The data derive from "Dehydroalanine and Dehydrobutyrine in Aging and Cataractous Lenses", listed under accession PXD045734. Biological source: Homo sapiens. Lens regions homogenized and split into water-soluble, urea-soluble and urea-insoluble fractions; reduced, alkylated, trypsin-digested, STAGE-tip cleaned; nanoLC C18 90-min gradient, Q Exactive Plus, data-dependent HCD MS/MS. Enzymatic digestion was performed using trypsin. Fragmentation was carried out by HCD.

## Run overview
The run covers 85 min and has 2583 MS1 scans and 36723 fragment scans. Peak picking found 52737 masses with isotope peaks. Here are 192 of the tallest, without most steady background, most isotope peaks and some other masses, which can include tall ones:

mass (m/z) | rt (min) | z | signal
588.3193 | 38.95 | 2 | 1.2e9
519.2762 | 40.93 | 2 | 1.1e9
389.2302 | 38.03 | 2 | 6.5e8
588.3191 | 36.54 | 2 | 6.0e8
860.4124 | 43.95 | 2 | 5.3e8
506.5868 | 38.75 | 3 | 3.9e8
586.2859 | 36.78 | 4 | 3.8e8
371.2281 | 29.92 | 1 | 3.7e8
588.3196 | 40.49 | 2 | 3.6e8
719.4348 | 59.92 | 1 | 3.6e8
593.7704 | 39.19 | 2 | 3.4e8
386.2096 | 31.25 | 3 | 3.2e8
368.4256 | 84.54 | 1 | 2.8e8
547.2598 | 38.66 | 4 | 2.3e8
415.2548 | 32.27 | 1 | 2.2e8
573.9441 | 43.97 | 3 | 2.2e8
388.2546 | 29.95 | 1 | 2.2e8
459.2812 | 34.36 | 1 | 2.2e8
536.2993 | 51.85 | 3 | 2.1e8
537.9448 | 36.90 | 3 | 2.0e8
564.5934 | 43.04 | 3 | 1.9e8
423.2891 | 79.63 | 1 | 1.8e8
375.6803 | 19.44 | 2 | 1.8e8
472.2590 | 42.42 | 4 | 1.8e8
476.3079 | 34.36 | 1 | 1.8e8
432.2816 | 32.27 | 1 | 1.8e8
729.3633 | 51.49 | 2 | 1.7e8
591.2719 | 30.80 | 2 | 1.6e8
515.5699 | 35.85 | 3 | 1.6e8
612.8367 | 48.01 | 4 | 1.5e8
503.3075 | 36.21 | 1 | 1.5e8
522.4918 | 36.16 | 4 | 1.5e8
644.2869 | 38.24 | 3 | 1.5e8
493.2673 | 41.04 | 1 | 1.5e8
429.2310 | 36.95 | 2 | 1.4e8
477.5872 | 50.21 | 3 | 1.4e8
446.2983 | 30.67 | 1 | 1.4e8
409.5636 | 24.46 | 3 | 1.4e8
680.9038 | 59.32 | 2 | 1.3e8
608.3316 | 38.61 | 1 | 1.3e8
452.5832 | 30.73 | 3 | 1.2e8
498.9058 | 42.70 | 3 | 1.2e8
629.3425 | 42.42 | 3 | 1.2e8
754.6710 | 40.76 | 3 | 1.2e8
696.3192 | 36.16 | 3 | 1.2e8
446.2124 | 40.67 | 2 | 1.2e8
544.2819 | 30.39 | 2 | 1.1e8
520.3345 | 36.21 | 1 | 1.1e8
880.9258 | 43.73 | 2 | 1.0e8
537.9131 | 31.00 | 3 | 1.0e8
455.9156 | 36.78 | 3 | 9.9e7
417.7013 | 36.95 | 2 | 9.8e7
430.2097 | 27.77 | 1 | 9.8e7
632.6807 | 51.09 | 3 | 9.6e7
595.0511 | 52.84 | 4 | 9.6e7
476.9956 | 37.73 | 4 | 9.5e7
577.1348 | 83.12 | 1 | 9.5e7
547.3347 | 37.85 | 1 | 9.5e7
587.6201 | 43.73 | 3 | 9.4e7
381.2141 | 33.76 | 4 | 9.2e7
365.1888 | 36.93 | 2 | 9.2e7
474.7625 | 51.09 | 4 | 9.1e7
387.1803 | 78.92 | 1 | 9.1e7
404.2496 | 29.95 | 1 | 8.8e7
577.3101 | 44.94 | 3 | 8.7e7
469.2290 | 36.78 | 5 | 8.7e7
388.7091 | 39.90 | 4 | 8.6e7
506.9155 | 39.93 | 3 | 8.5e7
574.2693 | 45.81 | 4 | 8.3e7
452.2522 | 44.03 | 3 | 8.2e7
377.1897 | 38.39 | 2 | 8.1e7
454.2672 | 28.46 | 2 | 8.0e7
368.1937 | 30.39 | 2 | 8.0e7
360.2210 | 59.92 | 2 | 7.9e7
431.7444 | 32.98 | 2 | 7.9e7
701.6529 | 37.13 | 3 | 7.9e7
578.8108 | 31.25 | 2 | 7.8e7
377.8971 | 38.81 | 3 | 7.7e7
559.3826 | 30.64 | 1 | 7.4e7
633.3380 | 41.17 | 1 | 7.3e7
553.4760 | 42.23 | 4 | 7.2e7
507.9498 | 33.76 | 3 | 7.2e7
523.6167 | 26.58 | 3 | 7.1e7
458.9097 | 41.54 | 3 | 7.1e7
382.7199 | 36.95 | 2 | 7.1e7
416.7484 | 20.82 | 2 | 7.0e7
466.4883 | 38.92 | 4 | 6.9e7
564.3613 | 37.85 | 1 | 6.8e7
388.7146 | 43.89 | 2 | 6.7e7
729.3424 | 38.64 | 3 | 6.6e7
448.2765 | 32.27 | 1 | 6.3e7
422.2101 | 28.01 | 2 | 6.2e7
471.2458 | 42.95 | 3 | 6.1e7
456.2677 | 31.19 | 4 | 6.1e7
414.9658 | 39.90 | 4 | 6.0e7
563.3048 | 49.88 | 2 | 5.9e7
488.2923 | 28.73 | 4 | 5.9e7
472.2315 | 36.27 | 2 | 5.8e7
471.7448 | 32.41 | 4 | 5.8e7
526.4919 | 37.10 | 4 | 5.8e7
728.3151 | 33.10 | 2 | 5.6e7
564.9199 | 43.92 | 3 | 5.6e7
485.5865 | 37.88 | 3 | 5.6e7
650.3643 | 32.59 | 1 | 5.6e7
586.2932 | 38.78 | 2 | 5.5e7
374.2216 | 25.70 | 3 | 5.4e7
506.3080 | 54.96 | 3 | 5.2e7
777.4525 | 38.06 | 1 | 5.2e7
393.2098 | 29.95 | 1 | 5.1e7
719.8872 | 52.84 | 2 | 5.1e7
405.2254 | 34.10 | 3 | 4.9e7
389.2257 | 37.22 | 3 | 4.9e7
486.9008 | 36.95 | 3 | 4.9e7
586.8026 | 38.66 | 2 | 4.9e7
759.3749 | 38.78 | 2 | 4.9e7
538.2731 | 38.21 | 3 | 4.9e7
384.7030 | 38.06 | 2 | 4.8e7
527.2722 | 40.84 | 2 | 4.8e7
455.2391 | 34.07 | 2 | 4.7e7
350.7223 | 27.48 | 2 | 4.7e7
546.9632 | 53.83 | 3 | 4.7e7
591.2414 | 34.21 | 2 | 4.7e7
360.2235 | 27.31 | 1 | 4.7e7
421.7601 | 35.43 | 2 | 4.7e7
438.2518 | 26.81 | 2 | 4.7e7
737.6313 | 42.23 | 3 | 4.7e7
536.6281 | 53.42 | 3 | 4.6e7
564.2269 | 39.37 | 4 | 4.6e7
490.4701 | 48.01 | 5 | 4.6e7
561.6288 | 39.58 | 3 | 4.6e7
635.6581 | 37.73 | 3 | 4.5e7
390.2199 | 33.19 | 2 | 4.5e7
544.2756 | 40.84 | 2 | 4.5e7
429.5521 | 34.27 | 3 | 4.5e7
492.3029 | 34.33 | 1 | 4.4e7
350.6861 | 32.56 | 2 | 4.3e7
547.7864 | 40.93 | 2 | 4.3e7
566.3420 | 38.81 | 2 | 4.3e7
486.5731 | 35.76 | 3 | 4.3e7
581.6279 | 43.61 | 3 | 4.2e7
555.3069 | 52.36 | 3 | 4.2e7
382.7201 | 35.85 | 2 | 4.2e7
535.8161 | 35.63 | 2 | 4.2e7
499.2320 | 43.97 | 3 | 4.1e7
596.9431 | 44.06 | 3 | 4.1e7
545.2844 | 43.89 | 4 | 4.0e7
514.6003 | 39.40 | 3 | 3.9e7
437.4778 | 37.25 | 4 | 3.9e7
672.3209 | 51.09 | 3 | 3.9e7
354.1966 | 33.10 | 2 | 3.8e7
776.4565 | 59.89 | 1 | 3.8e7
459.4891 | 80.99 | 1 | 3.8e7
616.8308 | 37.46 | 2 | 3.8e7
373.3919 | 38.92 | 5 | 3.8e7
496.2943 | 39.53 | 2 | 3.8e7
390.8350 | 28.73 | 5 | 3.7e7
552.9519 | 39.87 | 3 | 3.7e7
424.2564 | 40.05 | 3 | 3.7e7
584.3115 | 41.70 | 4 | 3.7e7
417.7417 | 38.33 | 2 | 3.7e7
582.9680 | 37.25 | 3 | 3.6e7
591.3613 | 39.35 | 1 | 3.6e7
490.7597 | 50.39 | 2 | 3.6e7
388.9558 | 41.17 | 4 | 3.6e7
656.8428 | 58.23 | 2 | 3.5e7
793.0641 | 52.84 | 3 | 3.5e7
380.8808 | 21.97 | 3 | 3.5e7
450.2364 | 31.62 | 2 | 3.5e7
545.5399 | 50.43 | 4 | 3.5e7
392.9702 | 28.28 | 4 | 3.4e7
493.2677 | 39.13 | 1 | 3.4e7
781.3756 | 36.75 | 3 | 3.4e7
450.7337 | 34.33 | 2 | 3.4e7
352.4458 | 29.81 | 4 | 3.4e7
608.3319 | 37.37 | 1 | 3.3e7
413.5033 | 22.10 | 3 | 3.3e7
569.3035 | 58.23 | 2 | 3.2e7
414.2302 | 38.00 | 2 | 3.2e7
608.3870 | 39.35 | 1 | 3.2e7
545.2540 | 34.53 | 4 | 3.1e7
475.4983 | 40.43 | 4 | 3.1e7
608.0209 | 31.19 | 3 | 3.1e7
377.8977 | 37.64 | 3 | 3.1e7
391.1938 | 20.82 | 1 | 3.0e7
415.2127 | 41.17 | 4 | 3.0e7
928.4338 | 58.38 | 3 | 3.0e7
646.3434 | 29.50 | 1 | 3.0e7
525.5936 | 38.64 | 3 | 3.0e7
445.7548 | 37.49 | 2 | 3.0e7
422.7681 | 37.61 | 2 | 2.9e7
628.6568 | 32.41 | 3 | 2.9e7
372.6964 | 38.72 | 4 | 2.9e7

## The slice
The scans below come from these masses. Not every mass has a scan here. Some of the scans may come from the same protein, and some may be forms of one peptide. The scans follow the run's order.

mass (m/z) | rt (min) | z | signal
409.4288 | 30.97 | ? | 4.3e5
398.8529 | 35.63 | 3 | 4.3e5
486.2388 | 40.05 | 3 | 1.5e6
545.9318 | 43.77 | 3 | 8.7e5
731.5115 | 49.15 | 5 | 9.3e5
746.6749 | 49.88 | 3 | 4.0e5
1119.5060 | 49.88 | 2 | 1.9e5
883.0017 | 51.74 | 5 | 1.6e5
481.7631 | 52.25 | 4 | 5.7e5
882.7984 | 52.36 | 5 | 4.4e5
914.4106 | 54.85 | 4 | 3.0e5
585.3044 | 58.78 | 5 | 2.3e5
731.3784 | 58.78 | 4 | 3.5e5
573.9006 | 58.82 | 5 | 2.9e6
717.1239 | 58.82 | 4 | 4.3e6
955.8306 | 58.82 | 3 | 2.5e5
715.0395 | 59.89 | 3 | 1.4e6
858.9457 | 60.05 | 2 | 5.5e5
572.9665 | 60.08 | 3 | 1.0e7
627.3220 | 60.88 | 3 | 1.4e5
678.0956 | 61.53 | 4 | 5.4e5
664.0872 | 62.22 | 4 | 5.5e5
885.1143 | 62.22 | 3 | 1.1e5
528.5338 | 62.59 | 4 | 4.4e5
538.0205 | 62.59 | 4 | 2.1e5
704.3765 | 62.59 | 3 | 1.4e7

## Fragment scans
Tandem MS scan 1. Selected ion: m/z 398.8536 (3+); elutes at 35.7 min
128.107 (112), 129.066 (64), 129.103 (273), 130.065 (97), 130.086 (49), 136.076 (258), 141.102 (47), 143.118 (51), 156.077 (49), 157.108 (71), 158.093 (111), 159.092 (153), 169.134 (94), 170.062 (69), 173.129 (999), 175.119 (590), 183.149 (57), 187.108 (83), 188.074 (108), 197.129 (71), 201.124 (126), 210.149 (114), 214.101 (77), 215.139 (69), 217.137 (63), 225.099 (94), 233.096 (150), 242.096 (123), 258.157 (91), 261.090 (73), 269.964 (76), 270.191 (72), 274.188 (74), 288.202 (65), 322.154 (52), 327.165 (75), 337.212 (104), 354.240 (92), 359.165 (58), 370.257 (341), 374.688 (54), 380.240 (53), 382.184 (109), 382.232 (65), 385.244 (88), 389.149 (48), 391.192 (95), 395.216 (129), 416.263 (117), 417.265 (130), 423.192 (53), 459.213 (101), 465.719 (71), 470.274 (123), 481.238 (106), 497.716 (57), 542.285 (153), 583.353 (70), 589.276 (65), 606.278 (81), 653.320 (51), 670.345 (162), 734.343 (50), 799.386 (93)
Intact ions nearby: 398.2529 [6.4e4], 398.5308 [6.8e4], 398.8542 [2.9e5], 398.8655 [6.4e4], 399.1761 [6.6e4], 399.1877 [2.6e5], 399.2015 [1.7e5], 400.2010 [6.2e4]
Assignments: 175.119 y1 +R | 322.154 y2 +M(+15.99) | 459.213 y3 +H | 606.278 y4 +F | 734.343 y5 +Q | 497.716 y7²⁺ +ME | 201.124 b2 +SI | 157.108 y1-H2O | 158.093 y1-NH3 | 258.157 y2-CH4SO | 395.216 y3-CH4SO | 542.285 y4-CH4SO | 670.345 y5-CH4SO | 359.165 y5-NH3²⁺ | 799.386 y6-CH4SO | 423.192 y6-H2O²⁺ | 465.719 y7-CH4SO²⁺ | 173.129 a2 | 389.149 int. MEQ
Plausible peptides:
1. SIMEQFHM(+15.99)R, probability 98%
From: Gamma-crystallin S (CRYGS, P22914)

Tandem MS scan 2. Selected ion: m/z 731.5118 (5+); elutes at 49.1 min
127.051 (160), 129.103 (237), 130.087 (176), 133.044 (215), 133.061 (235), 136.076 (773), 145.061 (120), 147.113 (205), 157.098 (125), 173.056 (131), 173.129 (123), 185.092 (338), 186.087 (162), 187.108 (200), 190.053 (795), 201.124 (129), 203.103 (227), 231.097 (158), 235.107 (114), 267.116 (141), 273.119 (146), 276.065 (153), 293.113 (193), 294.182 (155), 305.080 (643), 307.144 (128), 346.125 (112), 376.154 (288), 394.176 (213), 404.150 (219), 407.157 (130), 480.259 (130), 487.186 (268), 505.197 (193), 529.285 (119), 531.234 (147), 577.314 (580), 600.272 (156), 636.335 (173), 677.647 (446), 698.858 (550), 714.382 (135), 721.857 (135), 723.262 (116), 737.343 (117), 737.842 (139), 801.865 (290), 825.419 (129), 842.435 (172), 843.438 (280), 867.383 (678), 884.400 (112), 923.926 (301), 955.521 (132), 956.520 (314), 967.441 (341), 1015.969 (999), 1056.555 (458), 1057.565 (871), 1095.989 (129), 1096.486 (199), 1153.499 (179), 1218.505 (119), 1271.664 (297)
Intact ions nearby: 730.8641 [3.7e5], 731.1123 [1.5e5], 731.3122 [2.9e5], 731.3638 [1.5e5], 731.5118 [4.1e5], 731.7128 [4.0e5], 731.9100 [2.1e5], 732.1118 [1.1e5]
Assignments: 147.113 y1 +K | 307.144 y2 +C(+57.02) | 394.176 y3 +S | 531.234 y4 +H | 737.343 y11²⁺ | 801.865 y12²⁺ +E | 867.383 y13²⁺ +M | 923.926 y14²⁺ +I | 967.441 y15²⁺ +S | 1015.969 y16²⁺ +P | 677.647 y16³⁺ | 1095.989 y17²⁺ +C(+57.02) | 1153.499 y18²⁺ +D | 173.056 b2 +GD | 407.157 b4 +FS | 129.103 y1-H2O | 130.087 y1-NH3 | 145.061 a2 | 273.119 int. SGQ | 346.125 int. TED | 133.044 imm(C(cam)) | 136.076 imm(Y) | 737.842 y11²⁺ isotope | 1096.486 y17²⁺ isotope
Plausible peptides:
1. GDFSGQMYETTEDC(+57.02)PSIMEQ(+0.98)FHMREIHSC(+57.02)K as its M+2 isotope, probability 90%
From: Gamma-crystallin S (CRYGS, P22914)

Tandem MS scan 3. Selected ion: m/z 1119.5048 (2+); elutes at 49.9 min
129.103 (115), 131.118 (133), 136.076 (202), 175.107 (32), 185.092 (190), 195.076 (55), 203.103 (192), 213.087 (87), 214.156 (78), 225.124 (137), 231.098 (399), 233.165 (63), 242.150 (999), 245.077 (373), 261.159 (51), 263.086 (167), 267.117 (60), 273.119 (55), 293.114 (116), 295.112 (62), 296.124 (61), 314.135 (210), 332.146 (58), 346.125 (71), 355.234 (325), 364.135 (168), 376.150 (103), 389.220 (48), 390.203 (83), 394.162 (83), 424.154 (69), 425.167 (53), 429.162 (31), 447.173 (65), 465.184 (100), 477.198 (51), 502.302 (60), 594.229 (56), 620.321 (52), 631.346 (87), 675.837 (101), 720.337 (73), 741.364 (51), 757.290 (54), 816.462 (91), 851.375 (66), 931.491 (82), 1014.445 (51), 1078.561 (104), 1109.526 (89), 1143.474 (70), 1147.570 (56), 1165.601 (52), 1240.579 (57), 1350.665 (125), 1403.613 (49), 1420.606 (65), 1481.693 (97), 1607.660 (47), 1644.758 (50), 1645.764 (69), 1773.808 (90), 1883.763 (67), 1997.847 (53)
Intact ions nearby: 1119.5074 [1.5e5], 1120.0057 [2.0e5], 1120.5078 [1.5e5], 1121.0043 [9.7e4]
Assignments: 263.086 y2 +ED | 364.135 y3 +T | 465.184 y4 +T | 594.229 y5 +E | 757.290 y6 +Y | 1607.660 y14 | 1883.763 y16 +FE | 242.150 b2 +IQ | 355.234 b3 +I | 502.302 b4 +F | 631.346 b5 +E | 816.462 b7 +KG | 931.491 b8 +D | 1078.561 b9 +F | 1165.601 b10 +S | 1350.665 b12 +GQ | 675.837 b12²⁺ | 1481.693 b13 +M | 741.364 b13²⁺ | 1644.758 b14 +Y | 1773.808 b15 +E | 245.077 y2-H2O | 346.125 y3-H2O | 447.173 y4-H2O | 225.124 b2-NH3 | 1147.570 b10-H2O | 214.156 a2 | 175.107 int. TT-CO | 185.092 int. TT-H2O | 203.103 int. TT | 213.087 int. ET-H2O | 231.098 int. ET | 233.165 int. IF-CO | 261.159 int. IF | 267.117 int. MY-CO | 273.119 int. SGQ | 293.114 int. YE | 295.112 int. MY | 314.135 int. ETT-H2O | 332.146 int. ETT | 376.150 int. YET-H2O | 389.220 int. QIF | 390.203 int. IFE | 394.162 int. YET | 424.154 int. MYE | 136.076 imm(Y) | 1645.764 b14 isotope
Plausible peptides:
1. IQIFEKGDFSGQMYETTED, probability 99%
From: Gamma-crystallin S (CRYGS, P22914)

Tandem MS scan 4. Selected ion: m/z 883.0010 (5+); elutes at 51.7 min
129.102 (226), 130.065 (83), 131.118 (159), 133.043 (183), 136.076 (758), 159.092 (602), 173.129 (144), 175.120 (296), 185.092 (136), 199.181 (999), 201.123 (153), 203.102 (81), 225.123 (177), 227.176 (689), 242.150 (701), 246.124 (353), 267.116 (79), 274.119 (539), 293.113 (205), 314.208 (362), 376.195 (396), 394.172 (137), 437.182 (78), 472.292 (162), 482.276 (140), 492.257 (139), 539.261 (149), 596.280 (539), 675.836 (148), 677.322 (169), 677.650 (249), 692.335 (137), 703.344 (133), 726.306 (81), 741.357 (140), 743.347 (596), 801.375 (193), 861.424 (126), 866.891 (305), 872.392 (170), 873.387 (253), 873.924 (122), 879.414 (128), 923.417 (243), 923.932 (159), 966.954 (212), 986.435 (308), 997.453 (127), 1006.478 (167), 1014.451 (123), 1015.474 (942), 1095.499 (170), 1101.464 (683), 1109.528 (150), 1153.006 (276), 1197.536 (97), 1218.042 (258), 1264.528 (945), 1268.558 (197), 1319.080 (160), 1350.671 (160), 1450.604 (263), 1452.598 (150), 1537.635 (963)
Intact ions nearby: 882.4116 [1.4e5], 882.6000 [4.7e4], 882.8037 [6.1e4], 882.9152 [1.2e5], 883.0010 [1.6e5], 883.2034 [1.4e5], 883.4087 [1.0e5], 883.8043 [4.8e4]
Assignments: 394.172 y3 +SC(+57.02)K | 801.375 y12²⁺ | 866.891 y13²⁺ +M | 923.417 y14²⁺ +I | 966.954 y15²⁺ +S | 1015.474 y16²⁺ +P | 677.322 y16³⁺ | 1095.499 y17²⁺ +C(+57.02) | 1153.006 y18²⁺ +D | 242.150 b2 +IQ | 1350.671 b12 | 675.836 b12²⁺ | 741.357 b13²⁺ +M | 129.102 y1-H2O | 1006.478 y16-H2O²⁺ | 225.123 b2-NH3 | 133.043 imm(C(cam)) | 136.076 imm(Y) | 677.650 y16³⁺ isotope
Plausible peptides:
1. IQIFEKGDFSGQMYETTEDC(+57.02)PSIMEQFHMREIHSC(+57.02)K as its M+2 isotope, probability 90%
From: Gamma-crystallin S (CRYGS, P22914)

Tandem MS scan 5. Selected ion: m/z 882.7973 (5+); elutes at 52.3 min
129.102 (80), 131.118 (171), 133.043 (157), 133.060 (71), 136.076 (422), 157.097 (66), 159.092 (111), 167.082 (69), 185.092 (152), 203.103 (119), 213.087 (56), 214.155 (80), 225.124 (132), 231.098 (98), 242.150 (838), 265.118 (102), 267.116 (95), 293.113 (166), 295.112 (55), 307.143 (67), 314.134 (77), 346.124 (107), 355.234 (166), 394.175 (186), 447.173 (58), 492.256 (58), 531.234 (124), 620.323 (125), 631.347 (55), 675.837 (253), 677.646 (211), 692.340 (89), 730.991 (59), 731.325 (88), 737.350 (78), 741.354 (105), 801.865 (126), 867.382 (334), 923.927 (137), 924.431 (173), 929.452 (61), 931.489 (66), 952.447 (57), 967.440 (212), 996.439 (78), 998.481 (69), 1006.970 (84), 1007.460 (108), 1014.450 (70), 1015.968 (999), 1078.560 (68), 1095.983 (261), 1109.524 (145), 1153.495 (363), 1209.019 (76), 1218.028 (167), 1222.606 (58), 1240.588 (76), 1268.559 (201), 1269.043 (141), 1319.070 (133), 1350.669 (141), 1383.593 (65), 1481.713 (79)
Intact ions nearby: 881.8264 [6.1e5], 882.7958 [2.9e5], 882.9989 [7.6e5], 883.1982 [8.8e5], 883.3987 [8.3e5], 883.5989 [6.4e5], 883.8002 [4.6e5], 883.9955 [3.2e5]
Compared with scan 3, this peptide measures about 2171.96 Da heavier. Recurring here: that scan's b3, b5, b8, b9, b12, b12²⁺, b13 and b13²⁺.
Assignments: 307.143 y2 +C(+57.02)K | 394.175 y3 +S | 531.234 y4 +H | 801.865 y12²⁺ | 867.382 y13²⁺ +M | 923.927 y14²⁺ +I | 967.440 y15²⁺ +S | 1015.968 y16²⁺ +P | 677.646 y16³⁺ | 1095.983 y17²⁺ +C(+57.02) | 730.991 y17³⁺ | 1153.495 y18²⁺ +D | 1218.028 y19²⁺ +E | 1319.070 y21²⁺ +TT | 1383.593 y22²⁺ +E | 242.150 b2 +IQ | 355.234 b3 +I | 631.347 b5 +FE | 931.489 b8 +KGD | 1078.560 b9 +F | 1222.606 b11 +SG | 1350.669 b12 +Q | 675.837 b12²⁺ | 1481.713 b13 +M | 741.354 b13²⁺ | 129.102 y1-H2O | 1006.970 y16-H2O²⁺ | 1007.460 y16-NH3²⁺ | 1209.019 y19-H2O²⁺ | 225.124 b2-NH3 | 214.155 a2 | 157.097 int. PS-CO | 167.082 int. PS-H2O | 185.092 int. PS | 203.103 int. TT | 213.087 int. ET-H2O | 231.098 int. ET | 265.118 int. YE-CO | 267.116 int. MY-CO | 293.113 int. YE | 295.112 int. MY | 346.124 int. TED | 447.173 int. TTED | 133.043 imm(C(cam)) | 136.076 imm(Y) | 731.325 y17³⁺ isotope | 924.431 y14²⁺ isotope
Plausible peptides:
1. IQIFEKGDFSGQMYETTEDC(+57.02)PSIMEQ(+0.98)FHMREIHSC(+57.02)K, probability 90%
From: Gamma-crystallin S (CRYGS, P22914)

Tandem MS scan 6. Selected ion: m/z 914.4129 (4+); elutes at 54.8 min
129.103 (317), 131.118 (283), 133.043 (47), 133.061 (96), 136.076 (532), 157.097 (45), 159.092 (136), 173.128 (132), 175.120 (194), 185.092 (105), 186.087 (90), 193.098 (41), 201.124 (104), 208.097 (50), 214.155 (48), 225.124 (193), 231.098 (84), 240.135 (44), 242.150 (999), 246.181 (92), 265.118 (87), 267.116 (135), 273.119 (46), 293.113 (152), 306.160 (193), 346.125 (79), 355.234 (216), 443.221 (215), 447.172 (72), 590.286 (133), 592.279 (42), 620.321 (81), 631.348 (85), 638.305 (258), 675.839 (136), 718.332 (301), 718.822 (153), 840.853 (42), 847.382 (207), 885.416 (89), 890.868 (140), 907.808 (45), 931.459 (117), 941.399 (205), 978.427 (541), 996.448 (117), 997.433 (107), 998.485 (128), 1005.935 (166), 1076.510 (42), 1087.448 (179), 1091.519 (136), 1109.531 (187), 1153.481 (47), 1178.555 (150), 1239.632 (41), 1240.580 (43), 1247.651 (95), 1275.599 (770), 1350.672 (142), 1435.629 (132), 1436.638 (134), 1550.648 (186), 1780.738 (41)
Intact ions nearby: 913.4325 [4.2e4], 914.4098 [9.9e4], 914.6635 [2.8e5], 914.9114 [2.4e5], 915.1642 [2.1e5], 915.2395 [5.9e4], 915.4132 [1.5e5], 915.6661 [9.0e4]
Relative to scan 3, this peptide measures about 1416.63 Da heavier. The peaks in common include that scan's b2, b3, b5, b12 and b12²⁺. Shifted by that mass: that scan's y3 to 1780.738 (y14 here).
Assignments: 175.120 y1 +R | 306.160 y2 +M | 443.221 y3 +H | 590.286 y4 +F | 718.332 y5 +Q | 847.382 y6 +E | 978.427 y7 +M | 1091.519 y8 +I | 1178.555 y9 +S | 1275.599 y10 +P | 638.305 y10²⁺ | 1435.629 y11 +C(+57.02) | 1550.648 y12 +D | 1780.738 y14 +TE | 890.868 y14²⁺ | 941.399 y15²⁺ +T | 1005.935 y16²⁺ +E | 1087.448 y17²⁺ +Y | 242.150 b2 +IQ | 355.234 b3 +I | 631.348 b5 +FE | 1350.672 b12 | 675.839 b12²⁺ | 225.124 b2-NH3 | 214.155 a2 | 157.097 int. PS-CO | 173.128 int. SI-CO | 185.092 int. PS | 186.087 int. GQ | 201.124 int. SI | 231.098 int. ET | 265.118 int. YE-CO | 273.119 int. SGQ | 293.113 int. YE | 346.125 int. TED | 447.172 int. TTED | 133.043 imm(C(cam)) | 136.076 imm(Y) | 1436.638 y11 isotope
Plausible peptides:
1. IQIFEKGDFSGQMYETTEDC(+57.02)PSIMEQFHMR, probability 99%
From: Gamma-crystallin S (CRYGS, P22914)

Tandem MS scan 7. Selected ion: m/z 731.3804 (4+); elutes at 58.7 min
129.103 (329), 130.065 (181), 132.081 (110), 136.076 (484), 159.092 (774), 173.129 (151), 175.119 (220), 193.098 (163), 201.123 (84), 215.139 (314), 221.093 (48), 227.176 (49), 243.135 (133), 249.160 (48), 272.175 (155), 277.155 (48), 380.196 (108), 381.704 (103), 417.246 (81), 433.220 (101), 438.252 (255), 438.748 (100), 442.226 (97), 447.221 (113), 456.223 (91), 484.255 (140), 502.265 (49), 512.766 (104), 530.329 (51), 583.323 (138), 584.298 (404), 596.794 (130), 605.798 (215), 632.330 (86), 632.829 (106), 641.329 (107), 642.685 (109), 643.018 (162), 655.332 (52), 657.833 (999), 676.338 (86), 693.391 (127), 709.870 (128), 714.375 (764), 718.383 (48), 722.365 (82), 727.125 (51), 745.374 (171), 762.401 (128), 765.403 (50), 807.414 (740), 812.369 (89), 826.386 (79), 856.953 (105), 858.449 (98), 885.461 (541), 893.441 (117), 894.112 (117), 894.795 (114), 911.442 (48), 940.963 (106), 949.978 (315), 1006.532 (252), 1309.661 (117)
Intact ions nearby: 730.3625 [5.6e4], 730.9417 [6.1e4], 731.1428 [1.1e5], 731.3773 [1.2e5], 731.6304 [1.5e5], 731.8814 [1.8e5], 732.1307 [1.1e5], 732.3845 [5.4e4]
Assignments: 175.119 y1 +R | 762.401 y6 | 381.704 y6²⁺ | 584.298 y9²⁺ +YEL | 657.833 y10²⁺ +F | 714.375 y11²⁺ +I | 807.414 y12²⁺ +W | 856.953 y13²⁺ +V | 885.461 y14²⁺ +G | 949.978 y15²⁺ +E | 1006.532 y16²⁺ +L | 894.112 y21³⁺ | 243.135 b2 +EI | 380.196 b3 +H | 812.369 b6 +SC(+57.02)K(+57.02) | 911.442 b7 +V | 456.223 b7²⁺ | 512.766 b8²⁺ +L | 605.798 b10²⁺ +EG | 1309.661 b11 +V | 655.332 b11²⁺ | 745.374 y6-NH3 | 447.221 b7-H2O²⁺ | 596.794 b10-H2O²⁺ | 215.139 a2 | 136.076 imm(Y) | 159.092 imm(W)
Plausible peptides:
1. EIHSC(+57.02)K(+57.02)VLEGVWIFYELPNYRGR, probability 50%
2. (+57.02)-EIHSC(+57.02)KVLEGVWIFYELPNYRGR, probability 10%
3. EIH(+57.02)SC(+57.02)KVLEGVWIFYELPNYRGR, probability 10%
Same sequence; the site is what is uncertain.
From: Gamma-crystallin S (CRYGS, P22914), if the peptide is right

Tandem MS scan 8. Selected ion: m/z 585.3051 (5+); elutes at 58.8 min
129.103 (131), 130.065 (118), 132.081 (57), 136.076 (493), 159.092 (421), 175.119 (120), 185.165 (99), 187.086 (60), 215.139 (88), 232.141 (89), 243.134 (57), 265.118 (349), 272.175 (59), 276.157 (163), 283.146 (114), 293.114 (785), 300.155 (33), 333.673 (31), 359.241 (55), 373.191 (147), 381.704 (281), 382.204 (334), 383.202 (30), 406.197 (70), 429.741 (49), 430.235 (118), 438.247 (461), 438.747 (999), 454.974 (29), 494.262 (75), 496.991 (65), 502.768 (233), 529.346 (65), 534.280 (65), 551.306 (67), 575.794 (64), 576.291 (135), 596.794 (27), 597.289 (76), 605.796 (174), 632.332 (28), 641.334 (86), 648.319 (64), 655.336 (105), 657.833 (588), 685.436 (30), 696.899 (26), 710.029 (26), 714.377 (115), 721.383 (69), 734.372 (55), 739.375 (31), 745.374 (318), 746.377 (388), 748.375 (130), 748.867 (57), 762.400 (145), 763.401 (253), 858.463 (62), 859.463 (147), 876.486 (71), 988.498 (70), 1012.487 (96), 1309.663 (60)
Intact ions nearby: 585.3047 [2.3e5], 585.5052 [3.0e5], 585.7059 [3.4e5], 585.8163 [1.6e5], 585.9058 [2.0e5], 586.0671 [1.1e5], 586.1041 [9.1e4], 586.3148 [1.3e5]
Assignments: 175.119 y1 +R | 232.141 y2 +G | 551.306 y4 +YR | 276.157 y4²⁺ | 762.400 y6 +PN | 381.704 y6²⁺ | 438.247 y7²⁺ +L | 502.768 y8²⁺ +E | 657.833 y10²⁺ +FY | 714.377 y11²⁺ +I | 300.155 b2 +(+57.02)-EI | 605.796 b10²⁺ | 1309.663 b11 +V | 655.336 b11²⁺ | 748.375 b12²⁺ +W | 534.280 y4-NH3 | 648.319 y5-NH3 | 745.374 y6-NH3 | 373.191 y6-NH3²⁺ | 858.463 y7-NH3 | 596.794 b10-H2O²⁺ | 597.289 b10-NH3²⁺ | 739.375 b12-H2O²⁺ | 215.139 int. LE-CO | 243.134 int. LE | 265.118 int. YE-CO | 293.114 int. YE | 406.197 int. YEL | 136.076 imm(Y) | 159.092 imm(W)
Plausible peptides:
1. (+57.02)-EIHSC(+57.02)KVLEGVWIFYELPNYRGR, probability 30%
2. EIHSC(+57.02)K(+57.02)VLEGVWIFYELPNYRGR, probability 20%
3. EIH(+57.02)SC(+57.02)KVLEGVWIFYELPNYRGR, probability 15%
Same sequence; the site is what is uncertain.
From: Gamma-crystallin S (CRYGS, P22914), if the peptide is right

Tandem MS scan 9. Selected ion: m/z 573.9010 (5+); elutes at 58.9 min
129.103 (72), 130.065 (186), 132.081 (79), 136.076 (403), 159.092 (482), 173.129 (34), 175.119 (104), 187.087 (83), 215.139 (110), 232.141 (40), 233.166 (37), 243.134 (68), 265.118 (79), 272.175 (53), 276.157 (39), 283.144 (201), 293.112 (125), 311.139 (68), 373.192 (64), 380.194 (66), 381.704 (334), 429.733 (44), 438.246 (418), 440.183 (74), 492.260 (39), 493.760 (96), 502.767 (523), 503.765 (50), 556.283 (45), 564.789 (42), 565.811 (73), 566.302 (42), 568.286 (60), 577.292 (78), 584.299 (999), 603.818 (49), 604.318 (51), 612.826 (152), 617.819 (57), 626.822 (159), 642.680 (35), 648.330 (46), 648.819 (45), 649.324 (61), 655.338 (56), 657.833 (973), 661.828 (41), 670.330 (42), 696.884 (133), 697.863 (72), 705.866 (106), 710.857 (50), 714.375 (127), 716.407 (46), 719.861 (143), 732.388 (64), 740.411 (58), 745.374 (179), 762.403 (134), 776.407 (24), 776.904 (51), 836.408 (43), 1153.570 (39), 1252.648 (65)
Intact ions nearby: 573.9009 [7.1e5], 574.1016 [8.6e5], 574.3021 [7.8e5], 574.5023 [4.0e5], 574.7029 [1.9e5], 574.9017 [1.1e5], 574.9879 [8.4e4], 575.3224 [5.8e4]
Assignments: 175.119 y1 +R | 232.141 y2 +G | 276.157 y4²⁺ +YR | 762.403 y6 +PN | 381.704 y6²⁺ | 438.246 y7²⁺ +L | 502.767 y8²⁺ +E | 584.299 y9²⁺ +Y | 657.833 y10²⁺ +F | 714.375 y11²⁺ +I | 243.134 b2 +EI | 380.194 b3 +H | 1153.570 b10 | 577.292 b10²⁺ | 1252.648 b11 +V | 626.822 b11²⁺ | 719.861 b12²⁺ +W | 776.407 b13²⁺ +I | 745.374 y6-NH3 | 373.192 y6-NH3²⁺ | 429.733 y7-NH3²⁺ | 493.760 y8-H2O²⁺ | 649.324 y10-NH3²⁺ | 705.866 y11-NH3²⁺ | 836.408 b7-H2O | 568.286 b10-H2O²⁺ | 617.819 b11-H2O²⁺ | 710.857 b12-H2O²⁺ | 215.139 a2 | 265.118 int. YE-CO | 283.144 int. FY-CO | 293.112 int. YE | 311.139 int. FY | 440.183 int. FYE | 136.076 imm(Y) | 159.092 imm(W)
Plausible peptides:
1. EIHSC(+57.02)KVLEGVWIFYELPNYRGR, probability 99%
From: Gamma-crystallin S (CRYGS, P22914)

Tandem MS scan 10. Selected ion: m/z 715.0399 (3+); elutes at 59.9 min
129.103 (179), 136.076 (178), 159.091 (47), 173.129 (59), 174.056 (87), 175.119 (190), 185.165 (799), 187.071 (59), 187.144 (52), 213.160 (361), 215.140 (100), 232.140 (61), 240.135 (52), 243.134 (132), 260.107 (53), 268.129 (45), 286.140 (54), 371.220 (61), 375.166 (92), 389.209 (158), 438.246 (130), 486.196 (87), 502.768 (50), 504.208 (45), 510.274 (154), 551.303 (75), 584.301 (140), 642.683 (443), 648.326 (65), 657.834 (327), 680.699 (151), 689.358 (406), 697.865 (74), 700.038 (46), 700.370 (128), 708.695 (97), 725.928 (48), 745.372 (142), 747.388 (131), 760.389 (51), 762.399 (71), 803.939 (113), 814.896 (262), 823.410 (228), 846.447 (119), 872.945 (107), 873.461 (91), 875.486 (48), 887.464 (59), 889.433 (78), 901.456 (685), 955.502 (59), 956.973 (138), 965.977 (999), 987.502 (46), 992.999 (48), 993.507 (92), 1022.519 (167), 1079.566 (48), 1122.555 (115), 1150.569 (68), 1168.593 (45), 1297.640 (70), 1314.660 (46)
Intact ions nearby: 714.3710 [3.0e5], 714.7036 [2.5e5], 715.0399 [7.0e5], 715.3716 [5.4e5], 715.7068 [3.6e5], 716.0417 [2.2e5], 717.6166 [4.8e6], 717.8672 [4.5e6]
Relative to scan 9, the neutral mass is about 722.37 Da lighter. Recurring here: scan 9's y1, y2, y6, y7²⁺, y8²⁺, y9²⁺ and y10²⁺.
Assignments: 175.119 y1 +R | 232.140 y2 +G | 551.303 y4 +YR | 762.399 y6 +PN | 875.486 y7 +L | 438.246 y7²⁺ | 502.768 y8²⁺ +E | 584.301 y9²⁺ +Y | 1314.660 y10 +F | 657.834 y10²⁺ | 823.410 y12²⁺ +W(+31.99)I | 872.945 y13²⁺ +V | 901.456 y14²⁺ +G | 965.977 y15²⁺ +E | 1022.519 y16²⁺ +L | 213.160 b2 +VL | 648.326 y5-NH3 | 745.372 y6-NH3 | 987.502 y8-NH3 | 1150.569 y9-NH3 | 1297.640 y10-NH3 | 814.896 y12-NH3²⁺ | 956.973 y15-H2O²⁺ | 185.165 a2 | 187.071 int. EG | 215.140 int. LE-CO | 243.134 int. LE | 268.129 int. EGV-H2O | 286.140 int. EGV | 375.166 int. GVW(+31.99) | 504.208 int. EGVW(+31.99) | 136.076 imm(Y) | 159.091 imm(W)
Plausible peptides:
1. VLEGVW(+31.99)IFYELPNYRGR, probability 90%
From: Gamma-crystallin S (CRYGS, P22914)

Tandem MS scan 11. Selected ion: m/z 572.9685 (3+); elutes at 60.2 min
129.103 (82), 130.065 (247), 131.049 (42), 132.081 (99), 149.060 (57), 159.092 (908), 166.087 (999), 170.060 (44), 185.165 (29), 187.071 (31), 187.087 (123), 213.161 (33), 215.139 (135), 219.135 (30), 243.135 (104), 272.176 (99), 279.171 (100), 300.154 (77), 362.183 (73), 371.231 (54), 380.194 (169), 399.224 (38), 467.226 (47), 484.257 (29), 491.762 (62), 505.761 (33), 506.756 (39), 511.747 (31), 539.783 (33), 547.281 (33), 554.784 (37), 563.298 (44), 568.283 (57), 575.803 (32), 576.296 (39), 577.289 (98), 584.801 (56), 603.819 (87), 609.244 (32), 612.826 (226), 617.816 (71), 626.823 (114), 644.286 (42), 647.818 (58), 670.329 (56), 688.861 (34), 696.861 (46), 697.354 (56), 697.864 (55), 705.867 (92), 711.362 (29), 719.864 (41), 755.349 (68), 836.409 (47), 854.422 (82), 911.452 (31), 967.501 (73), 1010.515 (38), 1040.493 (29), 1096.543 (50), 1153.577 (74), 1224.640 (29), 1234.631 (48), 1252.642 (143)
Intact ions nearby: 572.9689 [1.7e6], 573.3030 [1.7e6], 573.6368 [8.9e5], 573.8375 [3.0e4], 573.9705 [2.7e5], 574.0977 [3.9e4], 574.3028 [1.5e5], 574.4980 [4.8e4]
Compared with scan 9, the neutral mass is about 1148.58 Da lighter. Shared peaks include scan 9's b2, b3, b10, b10²⁺, b11, b11²⁺ and b12²⁺.
Assignments: 166.087 y1 +F | 279.171 y2 +I | 243.135 b2 +EI | 380.194 b3 +H | 467.226 b4 +S | 755.349 b6 +C(+57.02)K | 854.422 b7 +V | 967.501 b8 +L | 484.257 b8²⁺ | 1096.543 b9 +E | 1153.577 b10 +G | 577.289 b10²⁺ | 1252.642 b11 +V | 626.823 b11²⁺ | 719.864 b12²⁺ +W | 362.183 b3-H2O | 609.244 b5-H2O | 836.409 b7-H2O | 568.283 b10-H2O²⁺ | 1234.631 b11-H2O | 617.816 b11-H2O²⁺ | 215.139 a2 | 1224.640 a11 | 185.165 int. VL-CO | 187.071 int. EG | 213.161 int. VL | 300.154 int. LEG | 399.224 int. VLEG | 159.092 imm(W)
Plausible peptides:
1. EIHSC(+57.02)KVLEGVWIF, probability 99%
From: Gamma-crystallin S (CRYGS, P22914)

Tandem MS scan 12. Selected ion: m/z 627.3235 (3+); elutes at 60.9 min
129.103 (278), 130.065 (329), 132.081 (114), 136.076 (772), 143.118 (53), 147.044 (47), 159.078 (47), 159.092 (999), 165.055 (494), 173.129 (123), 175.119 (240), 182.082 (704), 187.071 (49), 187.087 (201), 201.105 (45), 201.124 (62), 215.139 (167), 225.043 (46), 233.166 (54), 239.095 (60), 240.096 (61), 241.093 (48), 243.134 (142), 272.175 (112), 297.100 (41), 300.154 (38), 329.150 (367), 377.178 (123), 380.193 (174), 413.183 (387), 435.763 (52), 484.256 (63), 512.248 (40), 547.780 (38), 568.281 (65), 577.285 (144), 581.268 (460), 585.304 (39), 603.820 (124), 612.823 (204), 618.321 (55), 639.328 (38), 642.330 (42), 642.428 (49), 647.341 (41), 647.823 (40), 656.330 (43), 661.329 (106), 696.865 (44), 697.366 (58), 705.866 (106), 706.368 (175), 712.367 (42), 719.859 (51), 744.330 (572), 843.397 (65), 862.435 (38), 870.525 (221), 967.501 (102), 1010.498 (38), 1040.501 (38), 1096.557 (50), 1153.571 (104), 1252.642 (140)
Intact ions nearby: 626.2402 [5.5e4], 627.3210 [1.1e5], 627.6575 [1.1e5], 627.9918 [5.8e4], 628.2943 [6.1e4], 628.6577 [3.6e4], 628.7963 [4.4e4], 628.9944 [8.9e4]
Against scan 11, this peptide measures about 163.07 Da heavier. Recurring here: that scan's b3, b8, b8²⁺, b9, b10, b10²⁺, b11 and b12²⁺. Moved by the same mass: that scan's y1 to 329.150 (y2 here).
Assignments: 182.082 y1 +Y | 329.150 y2 +F | 243.134 b2 +EI | 380.193 b3 +H | 967.501 b8 | 484.256 b8²⁺ | 1096.557 b9 +E | 1153.571 b10 +G | 577.285 b10²⁺ | 1252.642 b11 +V | 719.859 b12²⁺ +W | 568.281 b10-H2O²⁺ | 215.139 a2 | 159.078 int. EG-CO | 187.071 int. EG | 300.154 int. LEG | 136.076 imm(Y) | 159.092 imm(W)
Plausible peptides:
1. EIHSC(+57.02)KVLEGVWIFY, probability 99%
From: Gamma-crystallin S (CRYGS, P22914)

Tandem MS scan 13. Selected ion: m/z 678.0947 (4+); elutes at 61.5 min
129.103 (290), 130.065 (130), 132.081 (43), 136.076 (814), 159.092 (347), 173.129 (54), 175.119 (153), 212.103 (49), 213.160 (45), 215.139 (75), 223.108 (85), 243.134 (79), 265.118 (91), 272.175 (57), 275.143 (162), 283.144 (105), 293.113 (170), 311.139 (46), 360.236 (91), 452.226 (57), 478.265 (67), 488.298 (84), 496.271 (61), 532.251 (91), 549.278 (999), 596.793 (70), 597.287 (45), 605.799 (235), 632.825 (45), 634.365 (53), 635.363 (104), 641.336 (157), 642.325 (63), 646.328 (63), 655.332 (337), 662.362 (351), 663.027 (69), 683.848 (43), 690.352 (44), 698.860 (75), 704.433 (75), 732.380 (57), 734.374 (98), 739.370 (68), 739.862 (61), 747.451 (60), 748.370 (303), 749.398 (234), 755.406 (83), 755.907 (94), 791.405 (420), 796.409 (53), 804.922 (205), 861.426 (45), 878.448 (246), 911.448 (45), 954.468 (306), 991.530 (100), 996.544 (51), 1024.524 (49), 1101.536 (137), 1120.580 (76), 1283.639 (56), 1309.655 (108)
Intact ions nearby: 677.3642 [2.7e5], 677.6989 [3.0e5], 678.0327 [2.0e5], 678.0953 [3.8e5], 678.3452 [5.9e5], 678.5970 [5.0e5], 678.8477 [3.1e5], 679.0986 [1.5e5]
Assignments: 175.119 y1 +R | 452.226 y3 +NY | 549.278 y4 +P | 275.143 y4²⁺ | 662.362 y5 +L | 791.405 y6 +E | 954.468 y7 +Y | 1101.536 y8 +F | 243.134 b2 +EI | 911.448 b7 | 1024.524 b8 +L | 605.799 b10²⁺ +EG | 1309.655 b11 +V | 655.332 b11²⁺ | 748.370 b12²⁺ +W | 804.922 b13²⁺ +I | 878.448 b14²⁺ +F | 532.251 y4-NH3 | 596.793 b10-H2O²⁺ | 597.287 b10-NH3²⁺ | 646.328 b11-H2O²⁺ | 739.370 b12-H2O²⁺ | 739.862 b12-NH3²⁺ | 215.139 a2 | 212.103 int. PN | 213.160 int. VL | 265.118 int. YE-CO | 283.144 int. FY-CO | 293.113 int. YE | 311.139 int. FY | 136.076 imm(Y) | 159.092 imm(W)
Plausible peptides:
1. EIHSC(+57.02)K(+57.02)VLEGVWIFYELPNYR, probability 35%
2. EIH(+57.02)SC(+57.02)KVLEGVWIFYELPNYR, probability 30%
3. (+57.02)-EIHSC(+57.02)KVLEGVWIFYELPNYR, probability 5%
Same sequence; the site is what is uncertain.
From: Gamma-crystallin S (CRYGS, P22914), if the peptide is right

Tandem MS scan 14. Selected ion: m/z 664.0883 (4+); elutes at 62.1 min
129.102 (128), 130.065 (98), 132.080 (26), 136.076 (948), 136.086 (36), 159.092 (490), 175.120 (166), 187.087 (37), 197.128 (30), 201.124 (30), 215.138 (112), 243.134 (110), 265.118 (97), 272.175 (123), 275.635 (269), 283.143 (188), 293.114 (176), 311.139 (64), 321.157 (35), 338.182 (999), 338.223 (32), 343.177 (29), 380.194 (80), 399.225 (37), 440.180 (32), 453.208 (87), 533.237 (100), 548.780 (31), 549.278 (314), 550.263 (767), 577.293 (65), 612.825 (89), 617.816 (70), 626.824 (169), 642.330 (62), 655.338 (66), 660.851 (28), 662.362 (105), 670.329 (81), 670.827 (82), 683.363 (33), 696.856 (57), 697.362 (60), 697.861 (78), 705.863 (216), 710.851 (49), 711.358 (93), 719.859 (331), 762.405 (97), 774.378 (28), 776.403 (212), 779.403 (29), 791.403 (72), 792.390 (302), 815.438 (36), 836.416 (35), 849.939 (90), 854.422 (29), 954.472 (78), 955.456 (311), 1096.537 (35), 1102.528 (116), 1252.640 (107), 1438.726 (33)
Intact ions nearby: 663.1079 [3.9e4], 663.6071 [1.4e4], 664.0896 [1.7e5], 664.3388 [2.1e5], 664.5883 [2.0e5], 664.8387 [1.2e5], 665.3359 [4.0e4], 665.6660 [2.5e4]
Relative to scan 9, the neutral mass is about 212.14 Da lighter. Shared peaks include scan 9's b2, b3, b10²⁺, b11, b11²⁺, b12²⁺, b13²⁺ and y1. Moved by the same mass, divided by the ion's charge: scan 9's y6 to 550.263 (y4 here), y6²⁺ to 275.635 (y4²⁺ here).
Assignments: 175.120 y1 +R | 338.182 y2 +Y | 453.208 y3 +N(+0.98) | 550.263 y4 +P | 275.635 y4²⁺ | 792.390 y6 +EL | 955.456 y7 +Y | 1102.528 y8 +F | 779.403 y12²⁺ | 243.134 b2 +EI | 380.194 b3 +H | 854.422 b7 | 1096.537 b9 +LE | 548.780 b9²⁺ | 577.293 b10²⁺ +G | 1252.640 b11 +V | 626.824 b11²⁺ | 1438.726 b12 +W | 719.859 b12²⁺ | 776.403 b13²⁺ +I | 849.939 b14²⁺ +F | 321.157 y2-NH3 | 533.237 y4-NH3 | 774.378 y6-H2O | 836.416 b7-H2O | 617.816 b11-H2O²⁺ | 710.851 b12-H2O²⁺ | 711.358 b12-NH3²⁺ | 215.138 a2 | 265.118 int. YE-CO | 283.143 int. FY-CO | 293.114 int. YE | 311.139 int. FY | 343.177 int. GVW | 399.225 int. VLEG | 440.180 int. FYE | 136.076 imm(Y) | 159.092 imm(W)
Plausible peptides:
1. EIHSC(+57.02)KVLEGVWIFYELPN(+0.98)YR, probability 99%
From: Gamma-crystallin S (CRYGS, P22914)

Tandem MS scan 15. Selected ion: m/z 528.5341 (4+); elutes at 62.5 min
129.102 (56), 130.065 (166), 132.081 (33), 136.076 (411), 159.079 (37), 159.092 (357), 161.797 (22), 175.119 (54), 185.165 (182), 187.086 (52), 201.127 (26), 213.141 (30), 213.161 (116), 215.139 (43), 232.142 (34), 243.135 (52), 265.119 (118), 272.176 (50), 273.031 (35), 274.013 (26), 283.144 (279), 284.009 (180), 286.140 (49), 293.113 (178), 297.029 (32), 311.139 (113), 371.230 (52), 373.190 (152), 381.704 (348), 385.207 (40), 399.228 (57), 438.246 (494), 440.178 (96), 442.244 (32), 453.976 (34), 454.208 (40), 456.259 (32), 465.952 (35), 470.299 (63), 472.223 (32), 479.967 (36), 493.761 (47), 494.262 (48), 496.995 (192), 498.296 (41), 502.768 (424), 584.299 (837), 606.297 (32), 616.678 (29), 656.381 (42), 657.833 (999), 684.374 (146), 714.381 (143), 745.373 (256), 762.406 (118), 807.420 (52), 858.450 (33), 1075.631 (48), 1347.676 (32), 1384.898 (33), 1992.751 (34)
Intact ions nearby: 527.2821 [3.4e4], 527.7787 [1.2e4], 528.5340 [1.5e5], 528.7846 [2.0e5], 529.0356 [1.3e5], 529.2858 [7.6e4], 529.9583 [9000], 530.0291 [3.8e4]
Compared with scan 10, the neutral mass is about 31.99 Da lighter. The peaks in common include scan 10's b2, y1, y2, y6, y7²⁺, y8²⁺, y9²⁺ and y10²⁺. Moved by the same mass, divided by the ion's charge: that scan's y12²⁺ to 807.420.
Assignments: 175.119 y1 +R | 232.142 y2 +G | 762.406 y6 | 381.704 y6²⁺ | 438.246 y7²⁺ +L | 502.768 y8²⁺ +E | 584.299 y9²⁺ +Y | 657.833 y10²⁺ +F | 714.381 y11²⁺ +I | 807.420 y12²⁺ +W | 213.161 b2 +VL | 399.228 b4 +EG | 498.296 b5 +V | 684.374 b6 +W | 745.373 y6-NH3 | 373.190 y6-NH3²⁺ | 858.450 y7-NH3 | 493.761 y8-H2O²⁺ | 494.262 y8-NH3²⁺ | 185.165 a2 | 371.230 a4 | 470.299 a5 | 656.381 a6 | 215.139 int. LE-CO | 243.135 int. LE | 265.119 int. YE-CO | 283.144 int. FY-CO | 286.140 int. EGV | 293.113 int. YE | 311.139 int. FY | 456.259 int. GVWI | 472.223 int. EGVW | 136.076 imm(Y) | 159.092 imm(W)
Plausible peptides:
1. VLEGVWIFYELPNYRGR, probability 99%
From: Gamma-crystallin S (CRYGS, P22914)

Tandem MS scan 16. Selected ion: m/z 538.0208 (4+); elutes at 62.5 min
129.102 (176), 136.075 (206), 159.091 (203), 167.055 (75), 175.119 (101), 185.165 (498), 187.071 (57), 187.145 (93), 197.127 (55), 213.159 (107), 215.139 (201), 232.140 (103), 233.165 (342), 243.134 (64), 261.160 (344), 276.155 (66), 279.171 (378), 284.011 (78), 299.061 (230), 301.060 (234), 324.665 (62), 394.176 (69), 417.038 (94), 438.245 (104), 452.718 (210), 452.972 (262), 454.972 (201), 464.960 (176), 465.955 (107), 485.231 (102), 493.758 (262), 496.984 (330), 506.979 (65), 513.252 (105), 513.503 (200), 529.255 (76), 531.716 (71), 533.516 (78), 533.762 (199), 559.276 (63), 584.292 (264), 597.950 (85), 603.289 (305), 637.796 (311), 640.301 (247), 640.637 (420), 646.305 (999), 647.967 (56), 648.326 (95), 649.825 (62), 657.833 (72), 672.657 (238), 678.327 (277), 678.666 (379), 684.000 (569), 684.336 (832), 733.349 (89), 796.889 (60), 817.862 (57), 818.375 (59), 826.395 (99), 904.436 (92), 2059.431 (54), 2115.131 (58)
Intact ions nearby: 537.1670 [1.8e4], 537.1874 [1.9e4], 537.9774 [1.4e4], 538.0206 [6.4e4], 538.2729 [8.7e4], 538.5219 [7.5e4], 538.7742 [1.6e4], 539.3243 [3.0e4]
Against scan 15, this peptide measures about 37.95 Da heavier. Shared peaks include that scan's b2, y1, y2 and y7²⁺. Moved by the same mass, divided by the ion's charge: scan 15's y11²⁺ to 733.349, y12²⁺ to 826.395.
Assignments: 175.119 y1 +R | 232.140 y2 +G | 276.155 y4²⁺ +YR | 438.245 y7²⁺ +LPN | 733.349 y11²⁺ | 826.395 y12²⁺ +W | 584.292 y13³⁺ +V | 904.436 y14²⁺ +G | 603.289 y14³⁺ | 452.718 y14⁴⁺ | 646.305 y15³⁺ +E | 684.000 y16³⁺ +L | 513.252 y16⁴⁺ | 213.159 b2 +VL | 648.326 y5-NH3 | 324.665 y5-NH3²⁺ | 185.165 a2 | 533.516 p-H2O⁴⁺ | 533.762 p-NH3⁴⁺ | 136.075 imm(Y) | 159.091 imm(W) | 452.972 y14⁴⁺ isotope | 513.503 y16⁴⁺ isotope | 684.336 y16³⁺ isotope
Plausible peptides:
1. VLEGVWIFYELPNYRGR and a calcium ion in place of two protons (+37.947 Da), position not fixed by the fragments, probability 90%
From: Gamma-crystallin S (CRYGS, P22914)

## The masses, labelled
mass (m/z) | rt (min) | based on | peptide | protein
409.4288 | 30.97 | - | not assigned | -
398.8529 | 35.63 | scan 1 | SIMEQFHM(+15.99)R | CRYGS
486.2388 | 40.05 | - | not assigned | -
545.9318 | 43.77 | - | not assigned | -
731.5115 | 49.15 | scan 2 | GDFSGQMYETTEDC(+57.02)PSIMEQ(+0.98)FHMREIHSC(+57.02)K as its M+2 isotope | CRYGS
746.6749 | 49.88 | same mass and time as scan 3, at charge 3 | IQIFEKGDFSGQMYETTED | CRYGS
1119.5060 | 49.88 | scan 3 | IQIFEKGDFSGQMYETTED | CRYGS
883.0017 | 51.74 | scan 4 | IQIFEKGDFSGQMYETTEDC(+57.02)PSIMEQFHMREIHSC(+57.02)K as its M+2 isotope | CRYGS
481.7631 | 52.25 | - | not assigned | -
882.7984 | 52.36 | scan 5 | IQIFEKGDFSGQMYETTEDC(+57.02)PSIMEQ(+0.98)FHMREIHSC(+57.02)K | CRYGS
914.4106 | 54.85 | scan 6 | IQIFEKGDFSGQMYETTEDC(+57.02)PSIMEQFHMR | CRYGS
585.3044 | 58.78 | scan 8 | (+57.02)-EIHSC(+57.02)KVLEGVWIFYELPNYRGR (only a guess) | CRYGS, if the peptide is right
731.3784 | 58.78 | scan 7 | EIHSC(+57.02)K(+57.02)VLEGVWIFYELPNYRGR (uncertain) | CRYGS, if the peptide is right
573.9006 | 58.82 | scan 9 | EIHSC(+57.02)KVLEGVWIFYELPNYRGR | CRYGS
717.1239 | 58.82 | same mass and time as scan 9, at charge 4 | EIHSC(+57.02)KVLEGVWIFYELPNYRGR | CRYGS
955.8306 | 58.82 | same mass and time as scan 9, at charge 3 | EIHSC(+57.02)KVLEGVWIFYELPNYRGR | CRYGS
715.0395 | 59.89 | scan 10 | VLEGVW(+31.99)IFYELPNYRGR | CRYGS
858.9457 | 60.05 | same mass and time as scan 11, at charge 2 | EIHSC(+57.02)KVLEGVWIF | CRYGS
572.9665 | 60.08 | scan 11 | EIHSC(+57.02)KVLEGVWIF | CRYGS
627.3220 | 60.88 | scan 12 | EIHSC(+57.02)KVLEGVWIFY | CRYGS
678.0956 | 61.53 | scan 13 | EIHSC(+57.02)K(+57.02)VLEGVWIFYELPNYR (only a guess) | CRYGS, if the peptide is right
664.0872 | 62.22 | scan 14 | EIHSC(+57.02)KVLEGVWIFYELPN(+0.98)YR | CRYGS
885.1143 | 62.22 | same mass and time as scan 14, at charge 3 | EIHSC(+57.02)KVLEGVWIFYELPN(+0.98)YR | CRYGS
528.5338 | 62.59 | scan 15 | VLEGVWIFYELPNYRGR | CRYGS
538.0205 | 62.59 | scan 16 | VLEGVWIFYELPNYRGR, carrying a calcium ion in place of two protons (+37.947 Da) at an undetermined site | CRYGS
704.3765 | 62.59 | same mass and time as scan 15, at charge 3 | VLEGVWIFYELPNYRGR | CRYGS

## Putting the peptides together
- Scans 1, 2, 3, 4, 5, 6, 9, 10, 11, 12, 14, 15 and 16: 10 peptides of Gamma-crystallin S (CRYGS, P22914). These scans cover residues 96-148 of its 178 residues. Scans 7, 8 and 13 may belong here too.